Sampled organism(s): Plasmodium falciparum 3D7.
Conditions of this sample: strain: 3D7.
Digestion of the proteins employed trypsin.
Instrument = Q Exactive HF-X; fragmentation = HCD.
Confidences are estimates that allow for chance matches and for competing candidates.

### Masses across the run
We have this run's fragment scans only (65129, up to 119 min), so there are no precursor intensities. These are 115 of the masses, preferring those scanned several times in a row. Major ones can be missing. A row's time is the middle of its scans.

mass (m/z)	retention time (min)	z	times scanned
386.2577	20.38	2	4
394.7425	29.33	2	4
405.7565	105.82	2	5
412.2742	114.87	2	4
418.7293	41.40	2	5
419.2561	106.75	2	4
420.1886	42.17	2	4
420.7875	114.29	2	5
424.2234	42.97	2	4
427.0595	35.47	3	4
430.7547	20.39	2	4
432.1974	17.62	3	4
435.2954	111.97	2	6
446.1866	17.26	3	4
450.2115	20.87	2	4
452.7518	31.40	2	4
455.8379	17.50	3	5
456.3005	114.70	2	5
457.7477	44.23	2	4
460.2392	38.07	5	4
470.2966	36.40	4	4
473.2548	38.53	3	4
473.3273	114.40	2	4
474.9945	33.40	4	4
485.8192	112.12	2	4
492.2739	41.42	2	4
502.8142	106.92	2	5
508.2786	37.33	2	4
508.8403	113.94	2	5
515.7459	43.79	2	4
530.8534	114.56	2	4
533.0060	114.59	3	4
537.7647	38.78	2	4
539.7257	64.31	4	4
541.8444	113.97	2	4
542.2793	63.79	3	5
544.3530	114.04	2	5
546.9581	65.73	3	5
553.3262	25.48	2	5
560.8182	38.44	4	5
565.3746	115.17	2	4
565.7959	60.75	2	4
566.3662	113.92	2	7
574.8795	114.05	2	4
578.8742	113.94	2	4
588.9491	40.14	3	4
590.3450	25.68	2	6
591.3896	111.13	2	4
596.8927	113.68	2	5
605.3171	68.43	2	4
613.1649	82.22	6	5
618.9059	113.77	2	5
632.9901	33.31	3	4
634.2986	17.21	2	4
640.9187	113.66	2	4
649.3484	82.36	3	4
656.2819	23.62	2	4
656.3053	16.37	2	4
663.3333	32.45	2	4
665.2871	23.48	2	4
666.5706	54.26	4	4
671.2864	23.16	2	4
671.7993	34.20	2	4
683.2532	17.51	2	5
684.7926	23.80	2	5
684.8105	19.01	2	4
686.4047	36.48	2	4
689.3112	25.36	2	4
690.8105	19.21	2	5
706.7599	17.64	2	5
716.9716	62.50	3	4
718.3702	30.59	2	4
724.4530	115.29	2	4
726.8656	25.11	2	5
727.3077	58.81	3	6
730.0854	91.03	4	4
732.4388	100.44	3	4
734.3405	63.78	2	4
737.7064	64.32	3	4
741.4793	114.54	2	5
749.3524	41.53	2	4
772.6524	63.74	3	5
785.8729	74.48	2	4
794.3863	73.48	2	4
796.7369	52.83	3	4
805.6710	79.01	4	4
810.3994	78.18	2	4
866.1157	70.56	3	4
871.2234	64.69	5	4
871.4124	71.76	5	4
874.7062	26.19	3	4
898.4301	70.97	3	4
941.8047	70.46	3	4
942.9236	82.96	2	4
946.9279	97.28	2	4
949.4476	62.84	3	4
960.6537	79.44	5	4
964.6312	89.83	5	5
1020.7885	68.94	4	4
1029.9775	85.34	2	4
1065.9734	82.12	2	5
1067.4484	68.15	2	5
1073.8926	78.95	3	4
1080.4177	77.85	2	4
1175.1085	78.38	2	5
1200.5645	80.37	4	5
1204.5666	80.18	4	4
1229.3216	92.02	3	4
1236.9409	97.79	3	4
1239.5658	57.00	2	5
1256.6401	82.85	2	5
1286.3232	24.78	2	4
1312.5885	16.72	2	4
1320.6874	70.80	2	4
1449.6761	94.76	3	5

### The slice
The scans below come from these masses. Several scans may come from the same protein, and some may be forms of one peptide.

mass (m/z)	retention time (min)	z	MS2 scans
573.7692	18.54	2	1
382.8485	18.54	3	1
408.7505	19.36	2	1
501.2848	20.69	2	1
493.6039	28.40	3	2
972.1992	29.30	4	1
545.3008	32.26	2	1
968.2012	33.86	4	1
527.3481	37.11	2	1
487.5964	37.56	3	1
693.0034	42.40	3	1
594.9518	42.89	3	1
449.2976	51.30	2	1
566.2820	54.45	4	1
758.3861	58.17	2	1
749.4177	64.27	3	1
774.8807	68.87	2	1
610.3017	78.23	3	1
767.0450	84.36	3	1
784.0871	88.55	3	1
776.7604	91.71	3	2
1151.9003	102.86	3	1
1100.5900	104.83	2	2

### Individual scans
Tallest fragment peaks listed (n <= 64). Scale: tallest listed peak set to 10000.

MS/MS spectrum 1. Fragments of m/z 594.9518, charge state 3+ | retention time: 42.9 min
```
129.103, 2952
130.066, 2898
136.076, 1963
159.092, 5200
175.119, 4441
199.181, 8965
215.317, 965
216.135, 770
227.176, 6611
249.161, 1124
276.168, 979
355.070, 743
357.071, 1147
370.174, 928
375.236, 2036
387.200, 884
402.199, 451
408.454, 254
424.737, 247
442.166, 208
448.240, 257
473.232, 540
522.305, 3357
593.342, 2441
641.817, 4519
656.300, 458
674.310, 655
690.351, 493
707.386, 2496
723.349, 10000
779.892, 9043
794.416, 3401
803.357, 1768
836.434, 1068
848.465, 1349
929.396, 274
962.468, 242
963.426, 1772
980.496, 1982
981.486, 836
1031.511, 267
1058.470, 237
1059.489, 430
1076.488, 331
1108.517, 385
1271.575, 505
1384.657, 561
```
Fragment ions: {"159.092": "imm(W)", "175.119": "y1", "216.135": "b2", "276.168": "y2", "375.236": "y3", "402.199": "b4", "473.232": "b5", "522.305": "y4", "593.342": "y5", "656.300": "b7-18", "674.310": "b7", "707.386": "y6", "794.416": "y7", "803.357": "b8", "980.496": "y8"}
Potential peptides:
1. SKGEANSEWSNAFVTR	99%

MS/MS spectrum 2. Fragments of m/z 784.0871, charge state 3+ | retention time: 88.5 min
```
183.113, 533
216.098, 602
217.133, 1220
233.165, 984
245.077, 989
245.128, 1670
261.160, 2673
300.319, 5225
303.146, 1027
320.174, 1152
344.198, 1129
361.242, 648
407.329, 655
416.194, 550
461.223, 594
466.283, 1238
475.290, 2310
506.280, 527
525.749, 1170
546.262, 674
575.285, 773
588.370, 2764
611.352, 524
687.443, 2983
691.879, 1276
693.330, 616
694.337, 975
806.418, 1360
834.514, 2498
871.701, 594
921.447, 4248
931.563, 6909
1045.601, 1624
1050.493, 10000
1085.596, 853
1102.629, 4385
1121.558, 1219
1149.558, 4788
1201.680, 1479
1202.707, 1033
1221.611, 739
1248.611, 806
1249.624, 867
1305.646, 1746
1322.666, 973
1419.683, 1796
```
Fragment ions: {"216.098": "int(NT)", "217.133": "int(PF-28)", "233.165": "int(FL-28)", "245.077": "int(DE)", "245.128": "int(PF)", "261.160": "int(FL)", "303.146": "b2-17", "320.174": "b2", "344.198": "int(PFV)", "361.242": "y3", "416.194": "int(GNPF)", "461.223": "b7^2+", "466.283": "y8^2+", "475.290": "y4", "525.749": "b8^2+", "546.262": "b4", "575.285": "b9^2+", "588.370": "y5", "687.443": "y6", "693.330": "b5", "806.418": "b6", "834.514": "y7", "921.447": "b7", "931.563": "y8", "1045.601": "y9", "1050.493": "b8", "1085.596": "y10-17", "1102.629": "y10", "1121.558": "a9", "1149.558": "b9", "1201.680": "y11", "1248.611": "b10", "1249.624": "b10 13C", "1305.646": "b11", "1419.683": "b12"}
Potential peptides:
1. YRPEFLDEVVGNPFVINTLK	99%

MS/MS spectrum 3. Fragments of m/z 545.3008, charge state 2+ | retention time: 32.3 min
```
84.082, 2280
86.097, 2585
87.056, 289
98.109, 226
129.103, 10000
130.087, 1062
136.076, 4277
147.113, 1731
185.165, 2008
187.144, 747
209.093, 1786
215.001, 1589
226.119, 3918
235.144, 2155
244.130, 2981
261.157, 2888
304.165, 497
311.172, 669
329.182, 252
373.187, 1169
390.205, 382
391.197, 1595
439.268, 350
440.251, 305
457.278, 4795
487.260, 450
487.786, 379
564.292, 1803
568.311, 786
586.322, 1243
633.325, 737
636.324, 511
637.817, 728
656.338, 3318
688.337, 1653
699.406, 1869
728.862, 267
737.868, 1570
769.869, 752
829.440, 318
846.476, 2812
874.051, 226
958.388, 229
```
Fragment ions: {"84.082": "imm(K-17)", "86.097": "imm(L/I)", "87.056": "imm(N)", "129.103": "y1-18", "130.087": "y1-17", "147.113": "y1", "226.119": "b2-18", "244.130": "b2", "261.157": "y2", "311.172": "int(PVN)", "373.187": "b3-18", "390.205": "int(FLE)", "391.197": "b3", "439.268": "y4-18", "440.251": "y4-17", "457.278": "y4", "487.260": "b4-17", "487.786": "y8^2+", "568.311": "y5-18", "586.322": "y5", "633.325": "b5", "699.406": "y6", "829.440": "b7", "846.476": "y7"}
Potential peptides:
1. DKFLEPVNK	99%

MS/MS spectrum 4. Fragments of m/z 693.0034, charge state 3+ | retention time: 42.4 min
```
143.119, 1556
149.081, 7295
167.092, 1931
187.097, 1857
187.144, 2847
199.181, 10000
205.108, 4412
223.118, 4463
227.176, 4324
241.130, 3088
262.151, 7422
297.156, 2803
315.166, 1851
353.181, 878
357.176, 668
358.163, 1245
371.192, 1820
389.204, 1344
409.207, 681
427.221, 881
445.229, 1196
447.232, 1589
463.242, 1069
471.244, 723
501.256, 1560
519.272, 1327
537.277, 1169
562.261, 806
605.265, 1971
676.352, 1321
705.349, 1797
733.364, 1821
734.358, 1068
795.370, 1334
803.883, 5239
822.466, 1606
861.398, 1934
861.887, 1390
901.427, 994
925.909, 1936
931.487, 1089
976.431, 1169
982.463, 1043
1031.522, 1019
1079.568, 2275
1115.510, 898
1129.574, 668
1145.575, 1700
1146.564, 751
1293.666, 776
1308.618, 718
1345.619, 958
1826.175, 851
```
Fragment ions: {"199.181": "a2", "227.176": "b2", "262.151": "y2", "358.163": "int(LED)", "471.244": "b4", "605.265": "y5", "733.364": "y6", "795.370": "y14-17^2+", "803.883": "y14^2+", "861.398": "y15^2+", "925.909": "y16^2+", "982.463": "y17^2+", "1031.522": "y9", "1145.575": "y10", "1308.618": "y11"}
Potential peptides:
1. ILEDPNSYNNALKNNDSR	99%

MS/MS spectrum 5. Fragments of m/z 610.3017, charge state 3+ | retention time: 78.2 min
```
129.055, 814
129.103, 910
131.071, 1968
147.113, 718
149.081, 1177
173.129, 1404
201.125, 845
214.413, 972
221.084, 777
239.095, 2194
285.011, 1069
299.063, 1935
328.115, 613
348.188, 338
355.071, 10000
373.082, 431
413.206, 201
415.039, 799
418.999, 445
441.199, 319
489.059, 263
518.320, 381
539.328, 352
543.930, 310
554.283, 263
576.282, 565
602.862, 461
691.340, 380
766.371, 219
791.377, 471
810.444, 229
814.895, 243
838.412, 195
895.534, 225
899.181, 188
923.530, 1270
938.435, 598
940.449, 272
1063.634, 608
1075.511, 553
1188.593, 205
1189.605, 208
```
Fragment ions: {"129.103": "y1-18", "147.113": "y1", "173.129": "a2", "201.125": "b2", "348.188": "y3", "413.206": "b4", "576.282": "y5", "766.371": "y13^2+", "791.377": "y7", "814.895": "y14^2+", "938.435": "y8", "1075.511": "y9", "1188.593": "y10", "1189.605": "y10 13C"}
Potential peptides:
1. LSPDDLLHFTNPMNSK	99%

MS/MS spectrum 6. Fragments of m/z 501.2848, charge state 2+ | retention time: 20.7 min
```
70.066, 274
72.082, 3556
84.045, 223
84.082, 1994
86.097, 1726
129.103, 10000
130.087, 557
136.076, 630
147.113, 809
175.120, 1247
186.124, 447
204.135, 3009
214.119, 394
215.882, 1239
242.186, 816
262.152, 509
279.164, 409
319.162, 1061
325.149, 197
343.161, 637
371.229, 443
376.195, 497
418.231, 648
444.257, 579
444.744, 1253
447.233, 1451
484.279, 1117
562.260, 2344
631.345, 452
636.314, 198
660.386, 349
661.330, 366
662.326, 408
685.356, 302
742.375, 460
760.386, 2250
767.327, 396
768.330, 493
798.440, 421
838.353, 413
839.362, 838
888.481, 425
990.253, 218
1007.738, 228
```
Fragment ions: {"72.082": "imm(V)", "84.045": "imm(E-18)", "84.082": "imm(K-17)", "86.097": "imm(L/I)", "129.103": "y1-18", "130.087": "y1-17", "147.113": "y1", "186.124": "y2-18", "204.135": "y2", "242.186": "b2", "319.162": "y3", "325.149": "int(ENV-18)", "343.161": "int(ENV)", "371.229": "b3", "418.231": "y4", "444.744": "y8^2+", "631.345": "y6", "742.375": "y7-18", "760.386": "y7", "798.440": "b7", "888.481": "y8"}
Potential peptides:
1. LKENVVDGK	99%

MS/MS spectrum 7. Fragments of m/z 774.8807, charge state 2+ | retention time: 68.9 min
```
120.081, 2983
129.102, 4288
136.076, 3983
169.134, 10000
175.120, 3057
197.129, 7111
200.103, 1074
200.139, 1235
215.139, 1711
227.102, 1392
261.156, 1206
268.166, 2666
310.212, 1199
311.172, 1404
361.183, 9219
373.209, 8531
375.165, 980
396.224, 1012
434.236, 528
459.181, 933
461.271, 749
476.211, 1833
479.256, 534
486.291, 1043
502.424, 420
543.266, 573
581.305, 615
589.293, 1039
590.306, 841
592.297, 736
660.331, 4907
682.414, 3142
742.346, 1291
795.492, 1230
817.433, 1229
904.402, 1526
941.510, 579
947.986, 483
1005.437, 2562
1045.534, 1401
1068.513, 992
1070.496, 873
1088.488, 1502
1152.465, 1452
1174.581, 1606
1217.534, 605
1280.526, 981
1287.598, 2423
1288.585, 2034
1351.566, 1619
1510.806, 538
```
Fragment ions: {"129.102": "y1-18", "136.076": "imm(Y)", "261.156": "y2", "375.165": "b3", "461.271": "y4", "590.306": "y5", "660.331": "y11-18^2+", "817.433": "y7", "1045.534": "y9", "1070.496": "b9-18", "1088.488": "b9", "1174.581": "y10", "1288.585": "b11"}
Potential peptides:
1. NPYEDLLNESINK	99%

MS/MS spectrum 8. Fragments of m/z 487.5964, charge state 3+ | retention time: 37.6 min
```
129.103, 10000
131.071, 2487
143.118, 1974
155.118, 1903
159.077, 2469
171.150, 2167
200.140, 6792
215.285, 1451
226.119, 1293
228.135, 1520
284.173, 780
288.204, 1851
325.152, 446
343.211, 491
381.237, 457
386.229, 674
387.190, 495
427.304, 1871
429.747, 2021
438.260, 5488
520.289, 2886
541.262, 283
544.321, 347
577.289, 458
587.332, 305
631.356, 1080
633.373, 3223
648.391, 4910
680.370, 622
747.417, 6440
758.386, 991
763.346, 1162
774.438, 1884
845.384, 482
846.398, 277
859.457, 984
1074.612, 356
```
Fragment ions: {"129.103": "y1-18", "159.077": "b2", "284.173": "y2", "387.190": "b4", "544.321": "y4", "587.332": "y10^2+", "631.356": "y5", "680.370": "y12^2+", "859.457": "y7", "1074.612": "y9"}
Potential peptides:
1. TGEVSKDISFLHK	90%

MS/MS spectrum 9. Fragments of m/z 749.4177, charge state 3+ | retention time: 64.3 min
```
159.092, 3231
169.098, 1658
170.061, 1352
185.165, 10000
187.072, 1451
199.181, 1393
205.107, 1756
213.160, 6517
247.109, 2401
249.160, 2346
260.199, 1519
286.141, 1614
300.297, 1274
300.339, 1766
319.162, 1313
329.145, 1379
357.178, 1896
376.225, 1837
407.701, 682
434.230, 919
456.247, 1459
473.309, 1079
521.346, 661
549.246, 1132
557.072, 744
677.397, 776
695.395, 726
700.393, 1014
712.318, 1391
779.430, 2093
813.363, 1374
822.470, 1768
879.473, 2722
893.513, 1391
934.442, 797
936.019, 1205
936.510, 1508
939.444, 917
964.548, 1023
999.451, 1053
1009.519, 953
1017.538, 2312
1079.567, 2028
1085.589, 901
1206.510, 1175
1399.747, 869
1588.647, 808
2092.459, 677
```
Fragment ions: {"185.165": "a2", "213.160": "b2", "260.199": "y2", "376.225": "b3", "473.309": "y4", "700.393": "y12^2+", "879.473": "y15^2+", "936.019": "y16^2+", "1017.538": "y17^2+"}
Potential peptides:
1. IVYLTEQNNNLKETINVLK	90%

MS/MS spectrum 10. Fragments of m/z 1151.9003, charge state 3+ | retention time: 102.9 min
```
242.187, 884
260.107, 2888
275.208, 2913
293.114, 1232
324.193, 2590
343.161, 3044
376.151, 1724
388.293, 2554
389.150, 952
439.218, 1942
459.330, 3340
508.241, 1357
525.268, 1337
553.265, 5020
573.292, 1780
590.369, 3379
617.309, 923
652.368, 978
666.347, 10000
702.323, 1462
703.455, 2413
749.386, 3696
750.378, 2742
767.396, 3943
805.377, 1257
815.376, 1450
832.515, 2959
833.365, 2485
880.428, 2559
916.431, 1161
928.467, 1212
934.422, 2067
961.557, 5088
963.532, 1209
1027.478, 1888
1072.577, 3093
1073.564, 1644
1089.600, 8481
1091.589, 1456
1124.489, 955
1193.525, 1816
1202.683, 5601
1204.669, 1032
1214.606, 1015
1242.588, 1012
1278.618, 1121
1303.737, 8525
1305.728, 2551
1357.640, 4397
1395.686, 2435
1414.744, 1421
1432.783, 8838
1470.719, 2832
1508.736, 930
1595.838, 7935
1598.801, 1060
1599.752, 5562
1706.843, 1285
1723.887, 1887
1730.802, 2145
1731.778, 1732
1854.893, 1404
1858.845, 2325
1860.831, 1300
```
Fragment ions: {"242.187": "int(LK)", "260.107": "int(MQ)", "275.208": "y2", "293.114": "int(YE)", "324.193": "b3", "343.161": "int(LDN)", "388.293": "y3", "389.150": "int(EMQ)", "439.218": "b4", "459.330": "y4", "525.268": "a5", "553.265": "b5", "590.369": "y5", "652.368": "y11^2+", "666.347": "b6", "703.455": "y6", "749.386": "b7-18", "750.378": "b7-17", "767.396": "b7", "880.428": "b8-18", "1027.478": "b9", "1072.577": "y9-17", "1089.600": "y9", "1202.683": "y10", "1214.606": "a11", "1242.588": "b11", "1278.618": "y21^2+", "1303.737": "y11", "1357.640": "b12", "1414.744": "y12-18", "1432.783": "y12", "1470.719": "b13", "1595.838": "y13", "1599.752": "b14", "1723.887": "y14", "1730.802": "b15", "1858.845": "b16"}
Potential peptides:
1. [Gln->pyro-Glu]-QVLDNLTMEKSDLEMQYETLQEELMALKK	99%

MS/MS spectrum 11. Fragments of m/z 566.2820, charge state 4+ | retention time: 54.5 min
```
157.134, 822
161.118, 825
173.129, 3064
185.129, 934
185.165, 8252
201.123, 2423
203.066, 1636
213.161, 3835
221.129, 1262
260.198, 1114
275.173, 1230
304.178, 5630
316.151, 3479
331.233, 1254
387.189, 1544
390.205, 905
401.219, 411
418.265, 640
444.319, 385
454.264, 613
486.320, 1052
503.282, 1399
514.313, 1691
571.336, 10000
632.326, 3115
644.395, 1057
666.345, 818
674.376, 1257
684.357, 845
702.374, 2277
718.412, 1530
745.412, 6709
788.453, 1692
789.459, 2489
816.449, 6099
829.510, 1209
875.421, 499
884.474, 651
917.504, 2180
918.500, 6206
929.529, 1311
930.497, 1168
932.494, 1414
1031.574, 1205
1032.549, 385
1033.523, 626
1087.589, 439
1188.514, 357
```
Fragment ions: {"260.198": "y2", "304.178": "b2", "331.233": "y3", "444.319": "y4", "486.320": "a4", "514.313": "b4", "571.336": "b5", "644.395": "y6", "666.345": "y12^2+", "674.376": "a6", "684.357": "b6-18", "702.374": "b6", "829.510": "y8", "1087.589": "y10"}
Potential peptides:
1. RFPLGMNDEDEEGKEALAIK	99%

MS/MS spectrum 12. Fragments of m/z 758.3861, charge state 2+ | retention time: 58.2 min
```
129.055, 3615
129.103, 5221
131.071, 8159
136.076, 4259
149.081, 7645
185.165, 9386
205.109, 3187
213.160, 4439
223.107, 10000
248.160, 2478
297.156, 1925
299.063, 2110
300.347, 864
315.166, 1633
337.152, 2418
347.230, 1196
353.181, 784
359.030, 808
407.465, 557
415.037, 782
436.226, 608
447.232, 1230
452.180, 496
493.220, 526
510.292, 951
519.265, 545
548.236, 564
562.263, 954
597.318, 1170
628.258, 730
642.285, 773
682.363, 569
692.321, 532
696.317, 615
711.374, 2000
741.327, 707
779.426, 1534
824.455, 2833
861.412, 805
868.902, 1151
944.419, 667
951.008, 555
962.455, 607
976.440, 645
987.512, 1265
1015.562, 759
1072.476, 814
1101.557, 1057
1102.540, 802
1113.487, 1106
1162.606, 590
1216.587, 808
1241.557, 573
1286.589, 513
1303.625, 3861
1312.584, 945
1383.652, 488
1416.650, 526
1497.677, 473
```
Fragment ions: {"129.103": "y1-18", "136.076": "imm(Y)", "185.165": "a2", "213.160": "b2", "248.160": "y2", "297.156": "int(LNS-18)", "315.166": "int(LNS)", "347.230": "y3", "510.292": "y4", "597.318": "y5", "692.321": "b6", "711.374": "y6", "824.455": "y7", "987.512": "y8", "1101.557": "y9", "1216.587": "y10", "1286.589": "y11-17", "1303.625": "y11"}
Potential peptides:
1. VLSDNYLNSYVTK	99%

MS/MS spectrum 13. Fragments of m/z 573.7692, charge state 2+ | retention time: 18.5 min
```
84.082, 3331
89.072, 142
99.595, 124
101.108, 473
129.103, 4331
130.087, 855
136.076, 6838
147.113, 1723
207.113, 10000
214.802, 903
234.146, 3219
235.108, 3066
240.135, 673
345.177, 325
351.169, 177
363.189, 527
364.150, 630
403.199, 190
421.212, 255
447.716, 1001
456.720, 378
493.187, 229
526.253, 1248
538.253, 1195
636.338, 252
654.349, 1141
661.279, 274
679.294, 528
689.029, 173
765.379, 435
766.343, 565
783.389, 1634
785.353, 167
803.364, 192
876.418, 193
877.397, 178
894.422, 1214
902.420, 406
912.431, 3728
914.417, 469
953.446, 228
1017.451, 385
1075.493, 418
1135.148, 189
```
Fragment ions: {"84.082": "imm(K-17)", "101.108": "imm(K)", "129.103": "y1-18", "130.087": "y1-17", "136.076": "imm(Y)", "147.113": "y1", "207.113": "a2", "234.146": "y2", "235.108": "b2", "345.177": "y3-18", "363.189": "y3", "364.150": "b3", "403.199": "int(EKY-18)", "421.212": "int(EKY)", "447.716": "y7-18^2+", "456.720": "y7^2+", "526.253": "y4", "538.253": "y8^2+", "636.338": "y5-18", "654.349": "y5", "765.379": "y6-18", "766.343": "b6-18", "783.389": "y6", "894.422": "y7-18", "912.431": "y7", "1075.493": "y8"}
Potential peptides:
1. AYEEKYESK	99%

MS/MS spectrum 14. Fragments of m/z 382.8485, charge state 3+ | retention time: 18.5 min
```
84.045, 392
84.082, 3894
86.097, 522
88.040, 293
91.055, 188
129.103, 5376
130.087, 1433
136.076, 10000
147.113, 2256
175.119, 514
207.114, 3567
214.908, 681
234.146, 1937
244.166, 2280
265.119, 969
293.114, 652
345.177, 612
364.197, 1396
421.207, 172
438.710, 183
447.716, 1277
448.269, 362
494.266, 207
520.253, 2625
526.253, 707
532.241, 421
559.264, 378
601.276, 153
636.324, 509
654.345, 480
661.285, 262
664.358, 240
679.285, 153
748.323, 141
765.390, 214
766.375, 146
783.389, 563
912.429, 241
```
Same neutral mass as scan 13, at another charge and at about the same time. Shared peaks include scan 13's y1, y2, y4, y5, y6 and y7.
Fragment ions: {"84.045": "imm(E-18)", "84.082": "imm(K-17)", "129.103": "y1-18", "130.087": "y1-17", "136.076": "imm(Y)", "147.113": "y1", "207.114": "a2", "234.146": "y2", "265.119": "int(YE-28)", "293.114": "int(YE)", "345.177": "y3-18", "421.207": "int(EKY)", "447.716": "y7-18^2+", "526.253": "y4", "654.345": "y5", "783.389": "y6", "912.429": "y7"}
Potential peptides:
1. AYEEKYESK	99%

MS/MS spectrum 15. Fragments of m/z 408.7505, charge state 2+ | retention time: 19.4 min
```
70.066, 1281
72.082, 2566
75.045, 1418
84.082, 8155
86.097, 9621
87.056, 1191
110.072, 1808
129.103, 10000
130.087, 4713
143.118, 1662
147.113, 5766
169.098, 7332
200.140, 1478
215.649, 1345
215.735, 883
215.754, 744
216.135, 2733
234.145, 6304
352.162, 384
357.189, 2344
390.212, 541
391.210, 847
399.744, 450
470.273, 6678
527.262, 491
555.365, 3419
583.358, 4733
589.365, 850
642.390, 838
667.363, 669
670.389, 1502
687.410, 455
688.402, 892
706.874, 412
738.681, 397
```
Fragment ions: {"84.082": "imm(K-17)", "86.097": "imm(L/I)", "129.103": "y1-18", "130.087": "y1-17", "147.113": "y1", "216.135": "y2-18", "234.145": "y2", "357.189": "b3", "399.744": "p-18^2+", "470.273": "b4", "555.365": "a5", "583.358": "b5", "642.390": "y6-18", "670.389": "b6"}
Potential peptides:
1. RAEIISK	85%

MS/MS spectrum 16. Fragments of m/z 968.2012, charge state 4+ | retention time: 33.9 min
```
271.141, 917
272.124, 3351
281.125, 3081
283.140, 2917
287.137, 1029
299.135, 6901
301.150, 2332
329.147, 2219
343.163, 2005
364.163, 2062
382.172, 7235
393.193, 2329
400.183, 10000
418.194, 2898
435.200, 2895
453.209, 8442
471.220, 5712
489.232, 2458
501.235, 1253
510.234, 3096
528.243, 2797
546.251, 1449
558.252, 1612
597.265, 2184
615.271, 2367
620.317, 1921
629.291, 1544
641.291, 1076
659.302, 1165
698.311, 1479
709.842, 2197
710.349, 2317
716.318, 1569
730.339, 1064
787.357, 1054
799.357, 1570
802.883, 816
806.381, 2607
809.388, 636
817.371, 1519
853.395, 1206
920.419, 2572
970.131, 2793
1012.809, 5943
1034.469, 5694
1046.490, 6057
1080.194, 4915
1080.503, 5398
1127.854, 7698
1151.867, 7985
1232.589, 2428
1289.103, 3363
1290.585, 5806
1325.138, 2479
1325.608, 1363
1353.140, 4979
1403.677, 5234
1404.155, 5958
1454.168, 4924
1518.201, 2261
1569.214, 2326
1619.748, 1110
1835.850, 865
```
Fragment ions: {"299.135": "b4-18", "393.193": "y3", "400.183": "b5-18", "418.194": "b5", "471.220": "b6-18", "489.232": "b6", "528.243": "b7-18", "546.251": "b7", "615.271": "b8-18", "620.317": "y5", "709.842": "y13^2+", "710.349": "y13^2+ 13C", "716.318": "b9-18", "802.883": "y15^2+", "806.381": "y7", "817.371": "b10-18", "853.395": "y16^2+", "920.419": "y8", "1034.469": "y9", "1046.490": "b13-18", "1127.854": "y34^3+", "1289.103": "y24^2+", "1290.585": "y12", "1353.140": "y26^2+", "1403.677": "y27^2+", "1454.168": "y28^2+", "1518.201": "y30^2+"}
Potential peptides:
1. GASTTAGSTTGATTGANAVQSKDETADKNAANNGEQVMSR	90%

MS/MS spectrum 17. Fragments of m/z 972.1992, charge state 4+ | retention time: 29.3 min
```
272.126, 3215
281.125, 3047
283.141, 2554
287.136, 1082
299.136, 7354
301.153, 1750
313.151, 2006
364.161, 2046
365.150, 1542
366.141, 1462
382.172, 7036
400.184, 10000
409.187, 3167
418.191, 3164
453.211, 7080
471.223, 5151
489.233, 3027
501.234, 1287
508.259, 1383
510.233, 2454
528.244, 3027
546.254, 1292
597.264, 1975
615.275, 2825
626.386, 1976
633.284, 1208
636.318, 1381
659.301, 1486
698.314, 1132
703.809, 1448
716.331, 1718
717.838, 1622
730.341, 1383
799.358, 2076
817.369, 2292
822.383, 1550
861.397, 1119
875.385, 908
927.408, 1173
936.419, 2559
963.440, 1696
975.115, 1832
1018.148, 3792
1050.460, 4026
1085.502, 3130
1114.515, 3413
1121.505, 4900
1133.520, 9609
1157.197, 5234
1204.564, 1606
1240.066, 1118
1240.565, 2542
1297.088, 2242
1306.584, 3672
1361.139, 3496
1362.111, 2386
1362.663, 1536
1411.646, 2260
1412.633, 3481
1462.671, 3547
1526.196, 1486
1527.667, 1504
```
Against scan 16, the neutral mass is about 15.99 Da heavier. The peaks in common include scan 16's b5, b6 and b7. Shifted by that mass: scan 16's y3 to 409.187, y5 to 636.318, y7 to 822.383, y8 to 936.419, y9 to 1050.460.
Fragment ions: {"299.136": "b4-18", "400.184": "b5-18", "409.187": "y3", "418.191": "b5", "471.223": "b6-18", "489.233": "b6", "508.259": "y4", "528.244": "b7-18", "546.254": "b7", "615.275": "b8-18", "633.284": "b8", "636.318": "y5", "716.331": "b9-18", "717.838": "y13^2+", "817.369": "b10-18", "822.383": "y7", "861.397": "y16^2+", "936.419": "y8", "963.440": "b12", "975.115": "y28^3+", "1050.460": "y9", "1121.505": "y10", "1133.520": "b25^2+", "1204.564": "y22^2+", "1240.066": "y23^2+", "1240.565": "y23^2+ 13C", "1297.088": "y24^2+", "1306.584": "y12", "1361.139": "y26^2+", "1411.646": "y27^2+", "1526.196": "y30^2+"}
Potential peptides:
1. GASTTAGSTTGATTGANAVQSKDETADKNAANNGEQVM[Oxidation]SR	99%

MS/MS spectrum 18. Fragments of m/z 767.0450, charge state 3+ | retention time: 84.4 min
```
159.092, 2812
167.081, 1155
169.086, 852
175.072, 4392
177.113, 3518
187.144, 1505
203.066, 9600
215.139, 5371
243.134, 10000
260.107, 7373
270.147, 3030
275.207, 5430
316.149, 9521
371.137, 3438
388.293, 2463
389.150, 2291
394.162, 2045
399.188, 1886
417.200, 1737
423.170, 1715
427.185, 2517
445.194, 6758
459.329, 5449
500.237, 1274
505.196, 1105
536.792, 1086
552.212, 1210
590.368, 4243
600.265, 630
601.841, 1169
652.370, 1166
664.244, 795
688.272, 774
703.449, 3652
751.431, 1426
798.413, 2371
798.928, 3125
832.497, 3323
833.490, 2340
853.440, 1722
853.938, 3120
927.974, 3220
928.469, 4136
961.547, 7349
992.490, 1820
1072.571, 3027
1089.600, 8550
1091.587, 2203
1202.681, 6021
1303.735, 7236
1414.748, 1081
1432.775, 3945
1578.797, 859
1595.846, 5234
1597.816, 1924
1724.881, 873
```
Against scan 10, the neutral mass is about 1154.57 Da lighter. Recurring here: that scan's y5, y6, y9, y10, y11, y11^2+, y12 and y13. Shifted by that mass: scan 10's b13 to 316.149 (b3 here), b14 to 445.194 (b4 here).
Fragment ions: {"175.072": "a2", "187.144": "int(TL-28)", "203.066": "b2", "215.139": "int(TL)", "243.134": "int(LE)", "260.107": "int(MQ)", "275.207": "y2", "316.149": "b3", "371.137": "int(EMQ-18)", "388.293": "y3", "389.150": "int(EMQ)", "394.162": "int(YET)", "417.200": "a4", "423.170": "int(MQY)", "427.185": "b4-18", "445.194": "b4", "459.329": "y4", "500.237": "int(LQEE)", "536.792": "y9-17^2+", "552.212": "int(EMQY)", "590.368": "y5", "601.841": "y10^2+", "652.370": "y11^2+", "703.449": "y6", "798.413": "y13^2+", "832.497": "y7", "853.440": "y14-18^2+", "853.938": "y14-17^2+", "927.974": "y15^2+", "928.469": "y15^2+ 13C", "961.547": "y8", "992.490": "y16^2+", "1072.571": "y9-17", "1089.600": "y9", "1202.681": "y10", "1303.735": "y11", "1414.748": "y12-18", "1432.775": "y12", "1578.797": "y13-17", "1595.846": "y13"}
Potential peptides:
1. SDLEMQYETLQEELMALKK	99%

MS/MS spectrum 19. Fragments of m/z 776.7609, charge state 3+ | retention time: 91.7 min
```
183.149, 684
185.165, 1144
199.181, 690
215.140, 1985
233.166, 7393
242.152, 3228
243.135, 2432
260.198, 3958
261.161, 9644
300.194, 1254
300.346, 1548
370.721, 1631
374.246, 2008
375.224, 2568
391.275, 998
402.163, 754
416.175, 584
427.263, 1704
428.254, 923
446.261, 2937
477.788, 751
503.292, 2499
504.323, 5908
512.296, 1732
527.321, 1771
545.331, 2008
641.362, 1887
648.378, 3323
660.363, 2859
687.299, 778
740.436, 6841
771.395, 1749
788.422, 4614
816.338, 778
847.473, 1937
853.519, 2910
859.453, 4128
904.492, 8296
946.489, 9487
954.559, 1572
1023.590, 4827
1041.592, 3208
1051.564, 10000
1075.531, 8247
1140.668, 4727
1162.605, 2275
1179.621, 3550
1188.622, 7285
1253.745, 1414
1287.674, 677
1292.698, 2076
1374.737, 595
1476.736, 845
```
Fragment ions: {"215.140": "int(LT)", "243.135": "int(IE)", "260.198": "y2", "300.194": "int(SVI)", "370.721": "b7^2+", "375.224": "y3", "402.163": "int(SAQD)", "427.263": "b8^2+", "428.254": "b4", "446.261": "y4", "477.788": "b9^2+", "512.296": "b10-18^2+", "527.321": "b5", "545.331": "y5", "641.362": "b6", "660.363": "y6", "740.436": "b7", "771.395": "y7-17", "788.422": "y7", "853.519": "b8", "859.453": "y8", "946.489": "y9", "954.559": "b9", "1023.590": "b10-18", "1041.592": "b10", "1075.531": "y10", "1140.668": "b11", "1188.622": "y11", "1253.745": "b12", "1287.674": "y12", "1374.737": "y13"}
Potential peptides:
1. KIEGVNVLTSVIESAQDVADLK	99%

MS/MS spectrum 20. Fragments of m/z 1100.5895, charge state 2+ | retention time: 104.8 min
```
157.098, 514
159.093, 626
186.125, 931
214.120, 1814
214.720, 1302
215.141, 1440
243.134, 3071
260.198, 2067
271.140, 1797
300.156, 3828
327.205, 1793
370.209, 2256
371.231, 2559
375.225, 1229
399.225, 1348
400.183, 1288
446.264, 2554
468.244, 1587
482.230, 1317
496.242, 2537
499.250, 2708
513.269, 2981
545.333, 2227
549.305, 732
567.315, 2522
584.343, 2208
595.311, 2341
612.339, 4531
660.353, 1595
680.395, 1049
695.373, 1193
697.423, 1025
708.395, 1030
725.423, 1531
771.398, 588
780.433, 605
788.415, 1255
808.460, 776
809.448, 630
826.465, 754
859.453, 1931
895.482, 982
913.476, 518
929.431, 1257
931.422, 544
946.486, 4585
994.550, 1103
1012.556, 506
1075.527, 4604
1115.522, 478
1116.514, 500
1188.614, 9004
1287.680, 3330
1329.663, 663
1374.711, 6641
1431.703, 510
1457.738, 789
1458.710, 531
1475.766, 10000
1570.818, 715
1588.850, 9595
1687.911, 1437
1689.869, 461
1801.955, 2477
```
Compared with scan 19, the neutral mass is about 128.10 Da lighter. Shared peaks include that scan's y6, y7, y8, y9, y10, y11, y12 and y13. Shifted by that mass: that scan's b4 to 300.156 (b3 here), b5 to 399.225 (b4 here), b6 to 513.269 (b5 here), b7 to 612.339 (b6 here), b8 to 725.423 (b7 here).
Fragment ions: {"157.098": "int(GV)", "186.125": "int(VN-28)", "214.120": "int(VN)", "215.141": "a2", "243.134": "b2", "260.198": "y2", "271.140": "int(GVN)", "300.156": "b3", "327.205": "int(NVL)", "370.209": "int(GVNV)", "371.231": "a4", "375.225": "y3", "399.225": "b4", "400.183": "int(EGVN)", "446.264": "y4", "496.242": "b5-17", "513.269": "b5", "545.333": "y5", "584.343": "a6", "595.311": "b6-17", "612.339": "b6", "660.353": "y6", "697.423": "a7", "708.395": "b7-17", "725.423": "b7", "771.398": "y7-17", "788.415": "y7", "808.460": "b8-18", "809.448": "b8-17", "826.465": "b8", "859.453": "y8", "895.482": "b9-18", "946.486": "y9", "994.550": "b10-18", "1012.556": "b10", "1075.527": "y10", "1188.614": "y11", "1287.680": "y12", "1374.711": "y13", "1457.738": "y14-18", "1475.766": "y14", "1570.818": "y15-18", "1588.850": "y15", "1687.911": "y16", "1801.955": "y17"}
Potential peptides:
1. IEGVNVLTSVIESAQDVADLK	99%

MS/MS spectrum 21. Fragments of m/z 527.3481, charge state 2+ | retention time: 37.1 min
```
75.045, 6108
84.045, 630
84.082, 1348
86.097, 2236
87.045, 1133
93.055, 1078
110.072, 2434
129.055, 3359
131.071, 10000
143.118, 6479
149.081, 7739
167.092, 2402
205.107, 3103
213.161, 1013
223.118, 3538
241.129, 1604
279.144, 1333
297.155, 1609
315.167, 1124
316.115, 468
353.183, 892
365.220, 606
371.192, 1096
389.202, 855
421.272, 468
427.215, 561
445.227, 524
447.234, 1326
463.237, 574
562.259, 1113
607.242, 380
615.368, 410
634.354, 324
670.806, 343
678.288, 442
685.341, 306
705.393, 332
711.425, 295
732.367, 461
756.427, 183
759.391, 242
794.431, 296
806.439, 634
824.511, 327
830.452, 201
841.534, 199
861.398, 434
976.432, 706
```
Fragment ions: {"86.097": "imm(L/I)", "213.161": "b2", "421.272": "y7^2+", "615.368": "y5", "711.425": "y6-17", "824.511": "y7-17", "841.534": "y7"}
Potential peptides:
1. VIIILNGRR	85%

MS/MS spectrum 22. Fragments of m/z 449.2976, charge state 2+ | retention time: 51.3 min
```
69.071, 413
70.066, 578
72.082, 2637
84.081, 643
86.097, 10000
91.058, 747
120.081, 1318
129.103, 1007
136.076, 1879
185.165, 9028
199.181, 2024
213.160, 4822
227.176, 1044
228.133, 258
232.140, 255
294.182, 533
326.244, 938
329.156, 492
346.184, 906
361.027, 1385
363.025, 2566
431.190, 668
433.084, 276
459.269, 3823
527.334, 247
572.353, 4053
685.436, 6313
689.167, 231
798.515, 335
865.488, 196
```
Against scan 21, the neutral mass is about 156.10 Da lighter. Shared peaks include that scan's b2. Moved by the same mass: that scan's y5 to 459.269 (y4 here), y7 to 685.436 (y6 here).
Fragment ions: {"72.082": "imm(V)", "86.097": "imm(L/I)", "185.165": "a2", "199.181": "int(II-28)", "213.160": "b2", "227.176": "int(II)", "228.133": "int(LN)", "232.140": "y2", "326.244": "b3", "329.156": "y3-17", "346.184": "y3", "459.269": "y4", "572.353": "y5", "685.436": "y6", "798.515": "y7"}
Potential peptides:
1. VIIILNGR	99%

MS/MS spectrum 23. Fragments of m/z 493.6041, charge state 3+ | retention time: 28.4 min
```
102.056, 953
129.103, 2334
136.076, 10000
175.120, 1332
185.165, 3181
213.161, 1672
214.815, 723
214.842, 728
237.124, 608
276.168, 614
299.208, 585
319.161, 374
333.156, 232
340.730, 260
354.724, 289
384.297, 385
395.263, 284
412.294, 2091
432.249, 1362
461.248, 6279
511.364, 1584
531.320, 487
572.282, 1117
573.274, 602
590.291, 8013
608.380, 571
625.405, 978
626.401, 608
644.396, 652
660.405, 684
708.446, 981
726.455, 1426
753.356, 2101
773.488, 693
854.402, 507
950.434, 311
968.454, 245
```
Fragment ions: {"102.056": "imm(E)", "136.076": "imm(Y)", "175.120": "y1", "185.165": "int(VI-28)", "213.161": "int(VI)", "276.168": "y2", "299.208": "b3", "354.724": "b7-18^2+", "384.297": "a4", "395.263": "b4-17", "412.294": "b4", "461.248": "y4", "511.364": "b5", "572.282": "y5-18", "590.291": "y5", "608.380": "b6-17", "625.405": "b6", "708.446": "b7-18", "726.455": "b7", "753.356": "y6", "854.402": "y7", "950.434": "y8-18", "968.454": "y8"}
Potential peptides:
1. KAVIVNTYEGQTR	99%

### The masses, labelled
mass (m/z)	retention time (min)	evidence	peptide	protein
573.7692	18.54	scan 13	AYEEKYESK	Knob-associated histidine-rich protein (Q9TY99)
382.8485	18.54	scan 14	AYEEKYESK	Knob-associated histidine-rich protein (Q9TY99)
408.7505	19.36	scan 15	RAEIISK	-
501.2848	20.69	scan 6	LKENVVDGK	Knob-associated histidine-rich protein (Q9TY99)
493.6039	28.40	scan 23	KAVIVNTYEGQTR	60S ribosomal protein L27 (Q8IKM5)
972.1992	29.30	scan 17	GASTTAGSTTGATTGANAVQSKDETADKNAANNGEQVM[Oxidation]SR	Knob-associated histidine-rich protein (Q9TY99)
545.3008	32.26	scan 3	DKFLEPVNK	60S ribosomal protein L27 (Q8IKM5)
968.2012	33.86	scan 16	GASTTAGSTTGATTGANAVQSKDETADKNAANNGEQVMSR	Knob-associated histidine-rich protein (Q9TY99)
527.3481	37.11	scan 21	VIIILNGRR	60S ribosomal protein L27 (Q8IKM5)
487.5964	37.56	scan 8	TGEVSKDISFLHK	60S ribosomal protein L27 (Q8IKM5)
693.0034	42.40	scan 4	ILEDPNSYNNALKNNDSR	Erythrocyte membrane-associated antigen (Q8IC35)
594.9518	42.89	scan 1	SKGEANSEWSNAFVTR	Photosensitized INA-labeled protein PHIL1 (Q8I253)
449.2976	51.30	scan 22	VIIILNGR	60S ribosomal protein L27 (Q8IKM5)
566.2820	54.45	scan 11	RFPLGMNDEDEEGKEALAIK	Knob-associated histidine-rich protein (Q9TY99)
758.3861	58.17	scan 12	VLSDNYLNSYVTK	Sphingomyelin phosphodiesterase (Q8I537)
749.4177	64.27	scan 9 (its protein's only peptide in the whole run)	IVYLTEQNNNLKETINVLK	Uncharacterized protein (C0H536) (rests on one peptide)
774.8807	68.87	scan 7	NPYEDLLNESINK	Erythrocyte membrane-associated antigen (Q8IC35)
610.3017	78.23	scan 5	LSPDDLLHFTNPMNSK	choline-phosphate cytidylyltransferase (Q8IEE9)
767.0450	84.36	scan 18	SDLEMQYETLQEELMALKK	KRT9 of Homo sapiens (or a close relative), a contaminant
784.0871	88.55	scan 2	YRPEFLDEVVGNPFVINTLK	Replication factor C subunit 4, putative (Q8I512)
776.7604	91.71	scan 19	KIEGVNVLTSVIESAQDVADLK	PFE0165w
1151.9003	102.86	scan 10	[Gln->pyro-Glu]-QVLDNLTMEKSDLEMQYETLQEELMALKK	KRT9 of Homo sapiens (or a close relative), a contaminant
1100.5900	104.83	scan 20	IEGVNVLTSVIESAQDVADLK	PFE0165w

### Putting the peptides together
- Scans 3, 8, 21, 22 and 23: 5 peptides of 60S ribosomal protein L27 (PF3D7_1460700, Q8IKM5). These scans cover residues 10-18, 22-34, 120-128 and 130-142 of its 146 residues.
- Scans 4 and 7: 2 peptides of Erythrocyte membrane-associated antigen (PF3D7_0703500, Q8IC35). These scans cover residues 362-379 and 1755-1767 of its 2299 residues.
- Scans 6, 11, 13, 14, 16 and 17: 4 peptides of Knob-associated histidine-rich protein (PF3D7_0202000, Q9TY99). These scans cover residues 153-161, 165-173, 212-231 and 596-635 of its 654 residues.
- Scans 10 and 18: 2 peptides of Keratin, type I cytoskeletal 9 (KRT9, P35527, Homo sapiens), a common contaminant. These scans cover residues 262-290 of its 623 residues.
- Scans 19 and 20: 2 peptides of Cofilin/actin-depolymerizing factor homolog 1 (PFE0165w, Q8I467). These scans cover residues 101-122 of its 122 residues.